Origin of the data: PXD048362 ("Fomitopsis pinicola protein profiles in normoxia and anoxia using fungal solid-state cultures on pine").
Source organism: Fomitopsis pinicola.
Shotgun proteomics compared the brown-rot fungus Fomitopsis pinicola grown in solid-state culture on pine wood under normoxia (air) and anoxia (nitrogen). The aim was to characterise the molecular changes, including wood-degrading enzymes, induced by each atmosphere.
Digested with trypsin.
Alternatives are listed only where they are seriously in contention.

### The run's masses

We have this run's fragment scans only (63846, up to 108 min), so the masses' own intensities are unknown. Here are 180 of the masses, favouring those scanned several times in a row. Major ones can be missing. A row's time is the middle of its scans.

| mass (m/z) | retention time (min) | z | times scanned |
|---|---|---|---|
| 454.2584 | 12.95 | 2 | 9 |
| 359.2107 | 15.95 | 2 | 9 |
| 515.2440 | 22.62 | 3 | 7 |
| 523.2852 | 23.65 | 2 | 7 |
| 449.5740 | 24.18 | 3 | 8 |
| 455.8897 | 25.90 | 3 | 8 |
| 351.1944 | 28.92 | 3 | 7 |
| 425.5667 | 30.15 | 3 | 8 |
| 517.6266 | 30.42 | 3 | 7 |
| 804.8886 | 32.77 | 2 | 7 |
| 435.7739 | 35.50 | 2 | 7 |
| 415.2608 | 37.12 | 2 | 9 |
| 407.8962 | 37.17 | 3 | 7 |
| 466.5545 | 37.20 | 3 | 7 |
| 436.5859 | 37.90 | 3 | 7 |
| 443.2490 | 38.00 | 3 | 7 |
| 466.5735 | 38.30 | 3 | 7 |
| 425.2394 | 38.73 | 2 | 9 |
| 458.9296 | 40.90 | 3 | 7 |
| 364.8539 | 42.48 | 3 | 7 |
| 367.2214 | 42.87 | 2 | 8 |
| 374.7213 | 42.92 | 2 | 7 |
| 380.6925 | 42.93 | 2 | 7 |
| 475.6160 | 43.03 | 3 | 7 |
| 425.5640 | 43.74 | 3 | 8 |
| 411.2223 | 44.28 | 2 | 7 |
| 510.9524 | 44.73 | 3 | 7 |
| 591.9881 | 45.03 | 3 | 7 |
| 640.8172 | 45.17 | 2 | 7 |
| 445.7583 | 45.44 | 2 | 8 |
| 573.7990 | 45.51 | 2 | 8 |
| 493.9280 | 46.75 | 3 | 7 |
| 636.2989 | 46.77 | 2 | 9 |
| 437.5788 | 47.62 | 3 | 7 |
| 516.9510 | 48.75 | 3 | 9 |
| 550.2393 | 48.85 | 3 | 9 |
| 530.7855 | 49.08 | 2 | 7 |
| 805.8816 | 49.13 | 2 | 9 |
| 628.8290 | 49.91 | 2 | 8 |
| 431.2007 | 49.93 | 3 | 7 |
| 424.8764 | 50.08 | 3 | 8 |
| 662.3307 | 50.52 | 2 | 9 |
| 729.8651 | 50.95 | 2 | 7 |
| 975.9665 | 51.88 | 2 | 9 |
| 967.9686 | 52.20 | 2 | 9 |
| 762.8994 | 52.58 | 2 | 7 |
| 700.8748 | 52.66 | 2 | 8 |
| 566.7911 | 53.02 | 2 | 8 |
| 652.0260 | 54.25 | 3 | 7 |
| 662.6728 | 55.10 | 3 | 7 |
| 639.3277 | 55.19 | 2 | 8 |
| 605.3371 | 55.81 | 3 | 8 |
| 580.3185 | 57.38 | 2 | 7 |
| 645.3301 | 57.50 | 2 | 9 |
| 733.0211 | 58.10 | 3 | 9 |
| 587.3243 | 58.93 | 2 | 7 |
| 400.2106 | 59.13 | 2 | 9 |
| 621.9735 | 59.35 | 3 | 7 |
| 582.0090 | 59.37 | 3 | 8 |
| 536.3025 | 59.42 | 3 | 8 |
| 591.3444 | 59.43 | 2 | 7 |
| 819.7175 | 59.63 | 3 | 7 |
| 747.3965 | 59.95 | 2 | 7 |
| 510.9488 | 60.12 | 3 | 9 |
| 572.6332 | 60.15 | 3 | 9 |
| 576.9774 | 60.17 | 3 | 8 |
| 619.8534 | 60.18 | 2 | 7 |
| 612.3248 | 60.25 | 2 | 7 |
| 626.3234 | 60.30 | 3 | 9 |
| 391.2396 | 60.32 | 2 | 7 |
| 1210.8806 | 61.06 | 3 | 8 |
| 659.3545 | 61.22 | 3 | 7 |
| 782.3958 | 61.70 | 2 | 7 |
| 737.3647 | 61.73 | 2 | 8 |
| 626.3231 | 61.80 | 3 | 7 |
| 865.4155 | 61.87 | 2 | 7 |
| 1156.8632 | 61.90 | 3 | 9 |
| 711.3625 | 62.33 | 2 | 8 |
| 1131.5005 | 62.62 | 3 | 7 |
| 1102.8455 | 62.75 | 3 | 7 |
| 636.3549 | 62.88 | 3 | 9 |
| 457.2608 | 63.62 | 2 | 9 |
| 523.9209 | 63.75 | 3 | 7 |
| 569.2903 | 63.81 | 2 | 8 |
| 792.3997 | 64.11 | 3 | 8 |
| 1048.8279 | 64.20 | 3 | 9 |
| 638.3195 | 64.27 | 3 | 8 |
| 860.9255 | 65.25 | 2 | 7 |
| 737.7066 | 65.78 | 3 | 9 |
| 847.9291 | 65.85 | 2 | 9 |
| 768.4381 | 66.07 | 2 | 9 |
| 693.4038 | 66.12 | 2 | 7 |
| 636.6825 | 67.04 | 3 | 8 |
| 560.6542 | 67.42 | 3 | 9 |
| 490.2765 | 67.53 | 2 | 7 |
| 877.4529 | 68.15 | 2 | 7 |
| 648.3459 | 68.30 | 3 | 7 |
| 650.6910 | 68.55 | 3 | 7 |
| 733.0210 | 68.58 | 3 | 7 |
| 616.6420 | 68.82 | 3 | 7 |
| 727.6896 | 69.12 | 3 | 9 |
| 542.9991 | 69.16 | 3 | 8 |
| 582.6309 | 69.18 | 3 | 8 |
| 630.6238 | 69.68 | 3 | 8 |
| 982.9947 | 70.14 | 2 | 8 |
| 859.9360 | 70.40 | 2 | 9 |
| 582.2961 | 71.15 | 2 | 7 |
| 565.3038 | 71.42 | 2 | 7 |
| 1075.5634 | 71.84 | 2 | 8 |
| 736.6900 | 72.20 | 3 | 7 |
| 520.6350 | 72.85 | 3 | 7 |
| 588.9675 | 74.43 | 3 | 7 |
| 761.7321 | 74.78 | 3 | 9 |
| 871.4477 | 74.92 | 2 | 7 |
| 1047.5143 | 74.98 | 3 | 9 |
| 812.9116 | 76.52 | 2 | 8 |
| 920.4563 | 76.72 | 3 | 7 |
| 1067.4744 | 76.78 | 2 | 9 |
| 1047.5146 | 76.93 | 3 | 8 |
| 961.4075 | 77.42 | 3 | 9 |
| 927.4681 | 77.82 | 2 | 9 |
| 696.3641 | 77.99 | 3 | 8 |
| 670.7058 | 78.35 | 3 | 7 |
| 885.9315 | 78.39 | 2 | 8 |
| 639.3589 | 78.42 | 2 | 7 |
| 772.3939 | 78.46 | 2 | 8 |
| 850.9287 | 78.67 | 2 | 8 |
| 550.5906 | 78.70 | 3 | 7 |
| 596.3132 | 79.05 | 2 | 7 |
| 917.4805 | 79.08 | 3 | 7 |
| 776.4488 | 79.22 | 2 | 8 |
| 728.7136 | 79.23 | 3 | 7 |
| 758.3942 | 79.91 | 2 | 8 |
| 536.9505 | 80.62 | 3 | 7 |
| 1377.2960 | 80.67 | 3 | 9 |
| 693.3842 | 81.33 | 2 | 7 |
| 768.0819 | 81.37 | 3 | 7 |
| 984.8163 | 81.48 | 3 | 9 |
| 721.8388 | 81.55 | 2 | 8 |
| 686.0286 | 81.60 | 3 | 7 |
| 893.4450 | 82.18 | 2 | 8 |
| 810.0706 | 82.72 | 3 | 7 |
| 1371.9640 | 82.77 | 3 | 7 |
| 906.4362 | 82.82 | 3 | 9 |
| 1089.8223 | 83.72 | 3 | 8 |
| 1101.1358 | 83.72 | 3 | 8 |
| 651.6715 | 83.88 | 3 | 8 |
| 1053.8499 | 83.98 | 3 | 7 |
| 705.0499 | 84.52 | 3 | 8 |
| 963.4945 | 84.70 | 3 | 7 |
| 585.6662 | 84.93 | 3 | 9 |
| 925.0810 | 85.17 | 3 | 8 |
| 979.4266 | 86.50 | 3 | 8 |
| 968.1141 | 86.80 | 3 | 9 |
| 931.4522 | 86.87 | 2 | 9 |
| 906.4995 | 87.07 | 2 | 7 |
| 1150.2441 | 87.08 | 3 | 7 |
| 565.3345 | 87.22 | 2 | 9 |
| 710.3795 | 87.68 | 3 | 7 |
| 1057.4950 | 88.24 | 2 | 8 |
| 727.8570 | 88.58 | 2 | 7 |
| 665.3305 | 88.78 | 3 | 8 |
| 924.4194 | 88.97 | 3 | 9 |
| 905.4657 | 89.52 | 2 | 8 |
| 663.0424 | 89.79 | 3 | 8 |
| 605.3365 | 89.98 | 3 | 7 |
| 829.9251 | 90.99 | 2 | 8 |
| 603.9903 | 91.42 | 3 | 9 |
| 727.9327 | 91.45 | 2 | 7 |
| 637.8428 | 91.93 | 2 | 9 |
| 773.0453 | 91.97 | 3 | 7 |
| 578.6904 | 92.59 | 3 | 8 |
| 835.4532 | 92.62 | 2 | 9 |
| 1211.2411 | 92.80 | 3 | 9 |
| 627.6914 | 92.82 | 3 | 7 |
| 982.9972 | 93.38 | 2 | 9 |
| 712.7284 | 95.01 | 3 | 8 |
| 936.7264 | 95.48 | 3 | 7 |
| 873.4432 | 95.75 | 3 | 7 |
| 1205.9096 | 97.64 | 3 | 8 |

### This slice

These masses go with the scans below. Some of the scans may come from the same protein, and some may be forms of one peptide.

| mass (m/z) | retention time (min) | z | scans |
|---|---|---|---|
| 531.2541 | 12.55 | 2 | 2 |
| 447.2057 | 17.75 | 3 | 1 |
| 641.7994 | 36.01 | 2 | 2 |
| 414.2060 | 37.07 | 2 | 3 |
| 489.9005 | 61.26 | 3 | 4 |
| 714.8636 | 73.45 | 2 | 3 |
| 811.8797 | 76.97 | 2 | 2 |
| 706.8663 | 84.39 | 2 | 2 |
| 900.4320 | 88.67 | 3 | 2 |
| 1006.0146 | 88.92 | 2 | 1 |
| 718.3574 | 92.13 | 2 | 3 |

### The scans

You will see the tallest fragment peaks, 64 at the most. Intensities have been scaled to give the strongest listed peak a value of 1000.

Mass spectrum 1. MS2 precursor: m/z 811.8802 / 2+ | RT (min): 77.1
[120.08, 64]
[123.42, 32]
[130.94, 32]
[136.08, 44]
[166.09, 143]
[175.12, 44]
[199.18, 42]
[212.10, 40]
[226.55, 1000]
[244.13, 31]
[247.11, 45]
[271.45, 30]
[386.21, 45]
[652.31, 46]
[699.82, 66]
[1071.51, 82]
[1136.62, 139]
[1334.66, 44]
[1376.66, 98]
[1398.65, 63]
Best candidate: VM(+15.99)TGFGFVEFESTR 60% or something unlisted 40%
Protein: RRM domain-containing protein (FOMPIDRAFT_1031130, S8E2L3, Fomitopsis schrenkii), if the peptide is right
What each peak is: 120.08 -> imm. F | 175.12 -> y1 | 247.11 -> b2 | 1071.51 -> y9 | 1376.66 -> y12

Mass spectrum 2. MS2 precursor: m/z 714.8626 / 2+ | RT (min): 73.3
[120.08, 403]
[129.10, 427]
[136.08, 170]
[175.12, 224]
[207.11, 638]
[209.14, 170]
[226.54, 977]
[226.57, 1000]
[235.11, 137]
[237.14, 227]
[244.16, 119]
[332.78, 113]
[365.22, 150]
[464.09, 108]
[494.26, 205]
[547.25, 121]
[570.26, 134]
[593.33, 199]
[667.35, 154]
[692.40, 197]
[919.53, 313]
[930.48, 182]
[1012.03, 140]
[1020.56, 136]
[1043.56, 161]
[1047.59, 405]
Best candidate: SFM(+15.99)GANIVVEFAK 99%
Protein: RRM domain-containing protein (FOMPIDRAFT_1031130, S8E2L3, Fomitopsis schrenkii)
What each peak is: 120.08 -> imm. F | 129.10 -> y1-H2O | 207.11 -> a2 | 235.11 -> b2 | 365.22 -> y3 | 494.26 -> y4 | 593.33 -> y5 | 692.40 -> y6 | 919.53 -> y8 | 1047.59 -> y10

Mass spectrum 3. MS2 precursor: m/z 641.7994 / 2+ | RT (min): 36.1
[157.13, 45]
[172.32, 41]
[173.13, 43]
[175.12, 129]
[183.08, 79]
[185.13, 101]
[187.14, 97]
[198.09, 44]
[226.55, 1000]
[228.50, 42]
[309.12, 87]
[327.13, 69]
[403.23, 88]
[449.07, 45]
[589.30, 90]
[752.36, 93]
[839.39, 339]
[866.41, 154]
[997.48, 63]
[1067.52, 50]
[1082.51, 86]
Best candidate: EAGSVSYADIDR 99%
Protein: RRM domain-containing protein (FOMPIDRAFT_1031130, S8E2L3, Fomitopsis schrenkii)
What each peak is: 175.12 -> y1 | 183.08 -> b2-H2O | 327.13 -> b4-H2O | 403.23 -> y3 | 589.30 -> y5 | 752.36 -> y6 | 839.39 -> y7 | 1082.51 -> y10

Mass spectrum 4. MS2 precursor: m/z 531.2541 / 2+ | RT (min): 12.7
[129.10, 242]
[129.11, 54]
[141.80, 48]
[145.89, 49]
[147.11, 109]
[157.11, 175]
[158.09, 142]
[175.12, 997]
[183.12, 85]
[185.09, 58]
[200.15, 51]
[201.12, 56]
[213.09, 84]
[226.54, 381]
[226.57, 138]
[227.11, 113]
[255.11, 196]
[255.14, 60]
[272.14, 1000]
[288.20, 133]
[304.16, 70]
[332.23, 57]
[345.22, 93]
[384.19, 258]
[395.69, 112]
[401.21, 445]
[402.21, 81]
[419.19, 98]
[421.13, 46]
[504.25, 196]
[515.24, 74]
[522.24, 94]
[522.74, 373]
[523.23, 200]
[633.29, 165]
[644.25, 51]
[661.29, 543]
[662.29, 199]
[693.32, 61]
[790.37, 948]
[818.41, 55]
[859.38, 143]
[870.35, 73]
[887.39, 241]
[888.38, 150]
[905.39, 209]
Best candidate: RDPYEPER 99%
Protein: RRM domain-containing protein (FOMPIDRAFT_1031130, S8E2L3, Fomitopsis schrenkii)
What each peak is: 129.11 -> a1 | 157.11 -> y1-H2O | 158.09 -> y1-NH3 | 175.12 -> y1 | 185.09 -> int. DP-CO | 213.09 -> int. DP | 255.11 -> b2-NH3 | 272.14 -> b2 | 304.16 -> y2 | 384.19 -> y3-NH3 | 395.69 -> y6^2+ | 401.21 -> y3 | 522.74 -> parent-NH3^2+ | 661.29 -> b5 | 693.32 -> y5 | 790.37 -> y6 | 870.35 -> b7-NH3 | 887.39 -> b7 | 888.38 -> y7-NH3

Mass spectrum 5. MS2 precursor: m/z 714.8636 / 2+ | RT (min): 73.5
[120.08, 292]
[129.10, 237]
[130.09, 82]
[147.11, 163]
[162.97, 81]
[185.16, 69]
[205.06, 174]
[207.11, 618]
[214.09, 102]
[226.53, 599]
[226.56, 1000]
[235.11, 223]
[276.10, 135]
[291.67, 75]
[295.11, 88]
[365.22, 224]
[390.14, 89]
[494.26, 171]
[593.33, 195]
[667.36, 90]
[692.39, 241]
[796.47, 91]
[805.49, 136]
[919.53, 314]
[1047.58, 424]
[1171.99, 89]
Same precursor as scan 2 and at about the same time. The peaks in common include scan 2's b2, y3, y4, y5, y6, y8 and y10.
Best candidate: SFM(+15.99)GANIVVEFAK 99%
Protein: RRM domain-containing protein (FOMPIDRAFT_1031130, S8E2L3, Fomitopsis schrenkii)
What each peak is: 120.08 -> imm. F | 129.10 -> y1-H2O | 130.09 -> y1-NH3 | 147.11 -> y1 | 205.06 -> int. M(+15.99)G | 207.11 -> a2 | 235.11 -> b2 | 276.10 -> int. M(+15.99)GA | 295.11 -> int. FM(+15.99) | 365.22 -> y3 | 494.26 -> y4 | 593.33 -> y5 | 692.39 -> y6 | 805.49 -> y7 | 919.53 -> y8 | 1047.58 -> y10

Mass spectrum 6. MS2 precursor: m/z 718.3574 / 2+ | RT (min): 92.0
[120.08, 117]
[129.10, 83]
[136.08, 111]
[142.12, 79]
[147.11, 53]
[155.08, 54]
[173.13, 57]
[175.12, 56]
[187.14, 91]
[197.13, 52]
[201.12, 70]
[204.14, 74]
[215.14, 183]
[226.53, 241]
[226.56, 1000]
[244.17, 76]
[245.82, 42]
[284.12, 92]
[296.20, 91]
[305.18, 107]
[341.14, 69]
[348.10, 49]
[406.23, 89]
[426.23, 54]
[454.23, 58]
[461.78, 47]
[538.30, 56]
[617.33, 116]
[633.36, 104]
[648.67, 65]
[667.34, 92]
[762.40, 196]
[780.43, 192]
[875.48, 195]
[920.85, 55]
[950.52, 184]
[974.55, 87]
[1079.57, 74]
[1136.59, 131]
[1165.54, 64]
Best candidate: DSPGEGILEYLSR 99%
Protein: RRM domain-containing protein (FOMPIDRAFT_1031130, S8E2L3, Fomitopsis schrenkii)
What each peak is: 136.08 -> imm. Y | 175.12 -> y1 | 284.12 -> int. PGE | 341.14 -> int. PGEG | 454.23 -> int. PGEGI | 538.30 -> y4 | 617.33 -> y11^2+ | 667.34 -> y5 | 780.43 -> y6 | 950.52 -> y8 | 1079.57 -> y9 | 1136.59 -> y10

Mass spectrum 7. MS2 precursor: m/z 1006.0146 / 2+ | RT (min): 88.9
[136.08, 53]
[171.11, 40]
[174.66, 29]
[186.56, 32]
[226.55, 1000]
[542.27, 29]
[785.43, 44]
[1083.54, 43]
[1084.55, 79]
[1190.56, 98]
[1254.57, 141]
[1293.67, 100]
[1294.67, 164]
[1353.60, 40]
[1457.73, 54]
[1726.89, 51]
Best candidate: not identified

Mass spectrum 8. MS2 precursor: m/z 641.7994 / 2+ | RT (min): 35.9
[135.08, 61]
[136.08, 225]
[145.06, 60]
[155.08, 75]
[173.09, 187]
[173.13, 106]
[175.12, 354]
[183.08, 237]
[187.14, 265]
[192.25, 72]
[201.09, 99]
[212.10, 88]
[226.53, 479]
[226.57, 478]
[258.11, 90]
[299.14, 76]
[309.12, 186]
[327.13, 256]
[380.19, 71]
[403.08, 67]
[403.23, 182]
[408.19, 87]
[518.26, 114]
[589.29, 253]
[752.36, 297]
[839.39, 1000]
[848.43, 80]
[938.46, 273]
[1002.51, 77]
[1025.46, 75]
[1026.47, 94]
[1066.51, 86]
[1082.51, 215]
The same precursor as scan 3 and at about the same time. Recurring here: scan 3's y1, y3, y5, y6, y7 and y10.
Best candidate: EAGSVSYADIDR 99%
Protein: RRM domain-containing protein (FOMPIDRAFT_1031130, S8E2L3, Fomitopsis schrenkii)
What each peak is: 136.08 -> imm. Y | 145.06 -> int. GS | 173.09 -> a2 | 175.12 -> y1 | 183.08 -> b2-H2O | 201.09 -> b2 | 258.11 -> b3 | 327.13 -> b4-H2O | 403.23 -> y3 | 518.26 -> y4 | 589.29 -> y5 | 752.36 -> y6 | 839.39 -> y7 | 938.46 -> y8 | 1082.51 -> y10

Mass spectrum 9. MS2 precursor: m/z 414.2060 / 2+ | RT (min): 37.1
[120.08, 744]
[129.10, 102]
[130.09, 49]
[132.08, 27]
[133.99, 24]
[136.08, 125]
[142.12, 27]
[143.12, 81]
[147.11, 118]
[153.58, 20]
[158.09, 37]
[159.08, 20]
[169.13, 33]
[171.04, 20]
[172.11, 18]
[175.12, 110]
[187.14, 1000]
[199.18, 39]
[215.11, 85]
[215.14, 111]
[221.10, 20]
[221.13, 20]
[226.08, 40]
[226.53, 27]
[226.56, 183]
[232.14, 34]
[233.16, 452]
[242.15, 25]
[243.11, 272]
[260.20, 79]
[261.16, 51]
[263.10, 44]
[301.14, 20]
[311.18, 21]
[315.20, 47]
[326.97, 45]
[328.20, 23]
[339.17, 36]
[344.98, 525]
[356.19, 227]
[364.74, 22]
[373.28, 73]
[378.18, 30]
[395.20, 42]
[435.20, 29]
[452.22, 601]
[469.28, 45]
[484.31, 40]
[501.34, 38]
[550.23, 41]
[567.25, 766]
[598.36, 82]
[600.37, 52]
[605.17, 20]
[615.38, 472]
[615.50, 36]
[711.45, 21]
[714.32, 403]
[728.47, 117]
Best candidate: LFDGYGR 99%
Protein: RRM domain-containing protein (FOMPIDRAFT_1031130, S8E2L3, Fomitopsis schrenkii)
What each peak is: 120.08 -> imm. F | 136.08 -> imm. Y | 158.09 -> y1-NH3 | 175.12 -> y1 | 215.11 -> y2-NH3 | 232.14 -> y2 | 233.16 -> a2 | 261.16 -> b2 | 263.10 -> int. FD | 378.18 -> y3-NH3 | 395.20 -> y3 | 435.20 -> y4-NH3 | 452.22 -> y4 | 550.23 -> y5-NH3 | 567.25 -> y5 | 714.32 -> y6

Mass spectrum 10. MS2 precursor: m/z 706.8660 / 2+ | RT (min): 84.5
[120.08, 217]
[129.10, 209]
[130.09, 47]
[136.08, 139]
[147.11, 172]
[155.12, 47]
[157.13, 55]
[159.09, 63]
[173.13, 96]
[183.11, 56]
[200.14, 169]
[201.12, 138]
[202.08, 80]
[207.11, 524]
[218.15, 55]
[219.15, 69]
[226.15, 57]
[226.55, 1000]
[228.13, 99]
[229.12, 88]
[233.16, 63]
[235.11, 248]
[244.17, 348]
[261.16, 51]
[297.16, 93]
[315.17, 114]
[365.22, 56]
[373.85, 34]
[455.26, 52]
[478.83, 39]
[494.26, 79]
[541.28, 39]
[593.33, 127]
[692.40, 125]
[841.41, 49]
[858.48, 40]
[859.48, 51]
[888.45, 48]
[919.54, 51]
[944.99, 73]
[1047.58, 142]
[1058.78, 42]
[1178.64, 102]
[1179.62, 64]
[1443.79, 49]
Compared with scan 2, this peptide measures about 15.99 Da lighter. Recurring here: that scan's b2, y3, y4, y5, y6 and y10.
Best candidate: SFMGANIVVEFAK 99%
Protein: RRM domain-containing protein (FOMPIDRAFT_1031130, S8E2L3, Fomitopsis schrenkii)
What each peak is: 120.08 -> imm. F | 129.10 -> y1-H2O | 130.09 -> y1-NH3 | 147.11 -> y1 | 200.14 -> y2-H2O | 201.12 -> y2-NH3 | 207.11 -> a2 | 218.15 -> y2 | 235.11 -> b2 | 365.22 -> y3 | 494.26 -> y4 | 593.33 -> y5 | 692.40 -> y6 | 1047.58 -> y10 | 1178.64 -> y11

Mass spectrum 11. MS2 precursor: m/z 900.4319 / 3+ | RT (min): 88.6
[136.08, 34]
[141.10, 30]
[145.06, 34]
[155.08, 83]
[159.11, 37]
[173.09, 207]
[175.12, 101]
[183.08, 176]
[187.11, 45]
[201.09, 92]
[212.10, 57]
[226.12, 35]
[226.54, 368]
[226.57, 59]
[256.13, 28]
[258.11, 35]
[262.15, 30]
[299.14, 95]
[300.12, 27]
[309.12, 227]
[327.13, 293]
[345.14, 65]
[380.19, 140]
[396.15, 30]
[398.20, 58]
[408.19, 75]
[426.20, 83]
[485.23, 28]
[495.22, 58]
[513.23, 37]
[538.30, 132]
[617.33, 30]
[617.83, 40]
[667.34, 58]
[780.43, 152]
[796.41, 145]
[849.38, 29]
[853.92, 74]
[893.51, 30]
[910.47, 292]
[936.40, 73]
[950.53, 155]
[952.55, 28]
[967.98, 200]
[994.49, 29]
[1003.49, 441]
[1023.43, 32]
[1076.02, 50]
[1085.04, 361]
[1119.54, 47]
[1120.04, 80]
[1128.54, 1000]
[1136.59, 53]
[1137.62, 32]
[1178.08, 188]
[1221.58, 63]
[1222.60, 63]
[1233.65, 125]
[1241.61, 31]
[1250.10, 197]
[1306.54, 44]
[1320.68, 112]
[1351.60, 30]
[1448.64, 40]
Relative to scan 6, the neutral mass is about 1263.57 Da heavier. Shared peaks include scan 6's y1, y4, y5, y6, y8, y10 and y11^2+.
Best candidate: EAGSVSYADIDRDSPGEGILEYLSR 99%
Protein: RRM domain-containing protein (FOMPIDRAFT_1031130, S8E2L3, Fomitopsis schrenkii)
What each peak is: 136.08 -> imm. Y | 145.06 -> int. GS | 155.08 -> int. PG | 159.11 -> int. SV-CO | 173.09 -> a2 | 175.12 -> y1 | 183.08 -> b2-H2O | 187.11 -> int. SV | 201.09 -> b2 | 258.11 -> b3 | 262.15 -> y2 | 300.12 -> int. DSP | 327.13 -> b4-H2O | 345.14 -> b4 | 426.20 -> b5-H2O | 513.23 -> b6-H2O | 538.30 -> y4 | 617.33 -> y11^2+ | 617.83 -> y11^2+ isotope | 667.34 -> y5 | 780.43 -> y6 | 796.41 -> y14^2+ | 853.92 -> y15^2+ | 893.51 -> y7 | 910.47 -> y16^2+ | 950.53 -> y8 | 967.98 -> y17^2+ | 994.49 -> y18-H2O^2+ | 1003.49 -> y18^2+ | 1076.02 -> y19-H2O^2+ | 1085.04 -> y19^2+ | 1119.54 -> y20-H2O^2+ | 1120.04 -> y20-NH3^2+ | 1128.54 -> y20^2+ | 1136.59 -> y10 | 1178.08 -> y21^2+ | 1221.58 -> y22^2+ | 1233.65 -> y11 | 1250.10 -> y23^2+ | 1320.68 -> y12 | 1448.64 -> b14-H2O

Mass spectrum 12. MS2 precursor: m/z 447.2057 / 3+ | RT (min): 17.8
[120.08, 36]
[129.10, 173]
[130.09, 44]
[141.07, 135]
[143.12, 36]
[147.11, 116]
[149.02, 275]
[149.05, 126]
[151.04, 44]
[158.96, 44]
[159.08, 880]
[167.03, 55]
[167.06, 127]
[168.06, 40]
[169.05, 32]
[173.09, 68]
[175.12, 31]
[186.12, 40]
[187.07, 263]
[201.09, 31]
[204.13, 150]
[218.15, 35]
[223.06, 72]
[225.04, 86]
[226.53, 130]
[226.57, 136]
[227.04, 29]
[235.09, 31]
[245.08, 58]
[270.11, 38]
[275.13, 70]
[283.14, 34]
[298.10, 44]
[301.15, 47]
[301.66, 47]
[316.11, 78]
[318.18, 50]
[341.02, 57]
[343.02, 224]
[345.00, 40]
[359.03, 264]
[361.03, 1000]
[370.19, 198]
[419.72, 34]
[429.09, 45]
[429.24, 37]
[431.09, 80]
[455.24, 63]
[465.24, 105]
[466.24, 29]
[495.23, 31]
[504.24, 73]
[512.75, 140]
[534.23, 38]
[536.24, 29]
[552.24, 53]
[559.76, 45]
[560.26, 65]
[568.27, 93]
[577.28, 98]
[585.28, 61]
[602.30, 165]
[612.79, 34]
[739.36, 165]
Best candidate: DAEDAVHHFNGK 99%
Protein: RRM domain-containing protein (FOMPIDRAFT_1031130, S8E2L3, Fomitopsis schrenkii)
What each peak is: 120.08 -> imm. F | 129.10 -> y1-H2O | 130.09 -> y1-NH3 | 147.11 -> y1 | 159.08 -> a2 | 173.09 -> int. AE-CO | 186.12 -> y2-H2O | 187.07 -> b2 | 201.09 -> int. AE | 204.13 -> y2 | 245.08 -> int. ED | 275.13 -> int. HH | 298.10 -> b3-H2O | 301.15 -> y3-NH3 | 301.66 -> y5^2+ | 316.11 -> b3 | 318.18 -> y3 | 370.19 -> y6^2+ | 419.72 -> y7^2+ | 455.24 -> y8^2+ | 465.24 -> y4 | 504.24 -> y9-NH3^2+ | 512.75 -> y9^2+ | 536.24 -> int. HHFN | 568.27 -> y10-H2O^2+ | 577.28 -> y10^2+ | 585.28 -> y5-NH3 | 602.30 -> y5 | 612.79 -> y11^2+ | 739.36 -> y6

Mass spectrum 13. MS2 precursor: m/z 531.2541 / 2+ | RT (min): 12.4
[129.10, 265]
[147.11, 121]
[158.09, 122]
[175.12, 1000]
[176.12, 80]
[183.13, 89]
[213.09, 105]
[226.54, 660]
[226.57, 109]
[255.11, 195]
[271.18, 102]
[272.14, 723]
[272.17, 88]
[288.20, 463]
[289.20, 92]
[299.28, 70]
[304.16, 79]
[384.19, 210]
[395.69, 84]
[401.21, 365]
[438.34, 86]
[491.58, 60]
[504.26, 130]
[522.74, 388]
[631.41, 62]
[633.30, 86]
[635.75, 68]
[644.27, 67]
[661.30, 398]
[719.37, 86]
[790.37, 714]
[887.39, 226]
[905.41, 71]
Same precursor as scan 4 and at about the same time. Recurring here: that scan's b2, b5, b7, y1, y2, y3, y6 and y6^2+.
Best candidate: RDPYEPER 99%
Protein: RRM domain-containing protein (FOMPIDRAFT_1031130, S8E2L3, Fomitopsis schrenkii)
What each peak is: 158.09 -> y1-NH3 | 175.12 -> y1 | 176.12 -> y1 isotope | 213.09 -> int. DP | 255.11 -> b2-NH3 | 272.14 -> b2 | 304.16 -> y2 | 384.19 -> y3-NH3 | 395.69 -> y6^2+ | 401.21 -> y3 | 522.74 -> parent-NH3^2+ | 633.30 -> a5 | 644.27 -> b5-NH3 | 661.30 -> b5 | 790.37 -> y6 | 887.39 -> b7

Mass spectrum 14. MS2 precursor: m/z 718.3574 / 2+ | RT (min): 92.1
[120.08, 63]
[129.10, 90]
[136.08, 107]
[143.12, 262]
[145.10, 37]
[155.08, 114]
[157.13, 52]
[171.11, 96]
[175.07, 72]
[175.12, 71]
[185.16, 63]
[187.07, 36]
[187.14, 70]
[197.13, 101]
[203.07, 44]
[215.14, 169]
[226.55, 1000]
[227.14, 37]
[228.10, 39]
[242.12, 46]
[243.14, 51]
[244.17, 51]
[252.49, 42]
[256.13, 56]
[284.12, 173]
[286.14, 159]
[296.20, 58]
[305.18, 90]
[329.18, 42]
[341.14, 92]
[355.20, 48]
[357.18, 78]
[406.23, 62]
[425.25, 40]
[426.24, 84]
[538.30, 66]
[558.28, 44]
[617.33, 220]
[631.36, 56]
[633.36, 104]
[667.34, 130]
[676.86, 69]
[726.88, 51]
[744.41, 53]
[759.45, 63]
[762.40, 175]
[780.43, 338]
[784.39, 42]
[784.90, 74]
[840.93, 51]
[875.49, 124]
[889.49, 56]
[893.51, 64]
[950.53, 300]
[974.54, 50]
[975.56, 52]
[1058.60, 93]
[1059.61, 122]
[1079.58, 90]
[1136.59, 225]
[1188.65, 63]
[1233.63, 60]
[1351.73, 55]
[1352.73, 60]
The same precursor as scan 6 and at about the same time. Shared peaks include scan 6's y1, y4, y5, y6, y8, y9, y10 and y11^2+.
Best candidate: DSPGEGILEYLSR 99%
Protein: RRM domain-containing protein (FOMPIDRAFT_1031130, S8E2L3, Fomitopsis schrenkii)
What each peak is: 136.08 -> imm. Y | 175.07 -> a2 | 175.12 -> y1 | 203.07 -> b2 | 242.12 -> int. SPG | 284.12 -> int. PGE | 341.14 -> int. PGEG | 357.18 -> int. GEGI | 538.30 -> y4 | 617.33 -> y11^2+ | 667.34 -> y5 | 780.43 -> y6 | 875.49 -> y7-H2O | 893.51 -> y7 | 950.53 -> y8 | 1079.58 -> y9 | 1136.59 -> y10 | 1233.63 -> y11

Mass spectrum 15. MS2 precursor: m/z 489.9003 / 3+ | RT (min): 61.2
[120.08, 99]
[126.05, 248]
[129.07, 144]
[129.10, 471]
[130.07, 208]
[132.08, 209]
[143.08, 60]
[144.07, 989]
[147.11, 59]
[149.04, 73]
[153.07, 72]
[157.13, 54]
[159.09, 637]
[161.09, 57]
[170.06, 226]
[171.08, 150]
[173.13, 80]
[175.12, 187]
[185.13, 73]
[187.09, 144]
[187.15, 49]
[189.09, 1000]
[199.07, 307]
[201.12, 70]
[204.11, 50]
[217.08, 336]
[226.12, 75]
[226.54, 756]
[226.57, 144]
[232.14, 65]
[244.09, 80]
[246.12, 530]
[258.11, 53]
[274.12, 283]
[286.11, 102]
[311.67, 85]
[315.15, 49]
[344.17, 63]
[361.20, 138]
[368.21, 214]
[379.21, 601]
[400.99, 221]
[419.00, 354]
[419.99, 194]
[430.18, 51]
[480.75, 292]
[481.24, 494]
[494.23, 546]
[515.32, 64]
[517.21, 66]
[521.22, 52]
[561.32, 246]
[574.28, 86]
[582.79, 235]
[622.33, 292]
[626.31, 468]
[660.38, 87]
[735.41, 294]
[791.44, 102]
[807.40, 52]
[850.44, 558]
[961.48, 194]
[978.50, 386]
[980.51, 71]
Best candidate: DTSWQDLKDFGR 99%
Protein: RRM domain-containing protein (FOMPIDRAFT_1031130, S8E2L3, Fomitopsis schrenkii)
What each peak is: 120.08 -> imm. F | 159.09 -> imm. W | 175.12 -> y1 | 189.09 -> a2 | 199.07 -> b2-H2O | 217.08 -> b2 | 232.14 -> y2 | 244.09 -> int. QD | 246.12 -> int. SW-CO | 274.12 -> int. SW | 286.11 -> b3-H2O | 311.67 -> y5^2+ | 315.15 -> int. WQ | 361.20 -> y3-H2O | 368.21 -> y6^2+ | 379.21 -> y3 | 480.75 -> y8-H2O^2+ | 481.24 -> y8-NH3^2+ | 494.23 -> y4 | 517.21 -> int. SWQD | 574.28 -> y9-NH3^2+ | 582.79 -> y9^2+ | 622.33 -> y5 | 626.31 -> y10^2+ | 735.41 -> y6 | 850.44 -> y7 | 978.50 -> y8

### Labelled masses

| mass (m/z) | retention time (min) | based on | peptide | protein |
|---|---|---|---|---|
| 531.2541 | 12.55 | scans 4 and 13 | RDPYEPER | RRM domain-containing protein (S8E2L3) |
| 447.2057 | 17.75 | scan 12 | DAEDAVHHFNGK | RRM domain-containing protein (S8E2L3) |
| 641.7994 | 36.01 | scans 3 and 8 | EAGSVSYADIDR | RRM domain-containing protein (S8E2L3) |
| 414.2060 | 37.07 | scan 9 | LFDGYGR | RRM domain-containing protein (S8E2L3) |
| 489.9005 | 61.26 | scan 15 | DTSWQDLKDFGR | RRM domain-containing protein (S8E2L3) |
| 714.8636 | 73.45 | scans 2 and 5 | SFM(+15.99)GANIVVEFAK | RRM domain-containing protein (S8E2L3) |
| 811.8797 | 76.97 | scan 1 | VM(+15.99)TGFGFVEFESTR (uncertain) | RRM domain-containing protein (S8E2L3), if the peptide is right |
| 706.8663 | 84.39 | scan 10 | SFMGANIVVEFAK | RRM domain-containing protein (S8E2L3) |
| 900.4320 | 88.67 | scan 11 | EAGSVSYADIDRDSPGEGILEYLSR | RRM domain-containing protein (S8E2L3) |
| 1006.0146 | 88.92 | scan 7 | no label | - |
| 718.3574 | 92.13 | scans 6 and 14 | DSPGEGILEYLSR | RRM domain-containing protein (S8E2L3) |

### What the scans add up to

- Scans 2, 3, 4, 5, 6, 8, 9, 10, 11, 12, 13, 14 and 15: 8 peptides of RRM domain-containing protein (FOMPIDRAFT_1031130, S8E2L3, Fomitopsis schrenkii). These scans cover residues 22-28, 48-72, 78-85 and 105-141 of its 311 residues. Scan 1 may belong here too.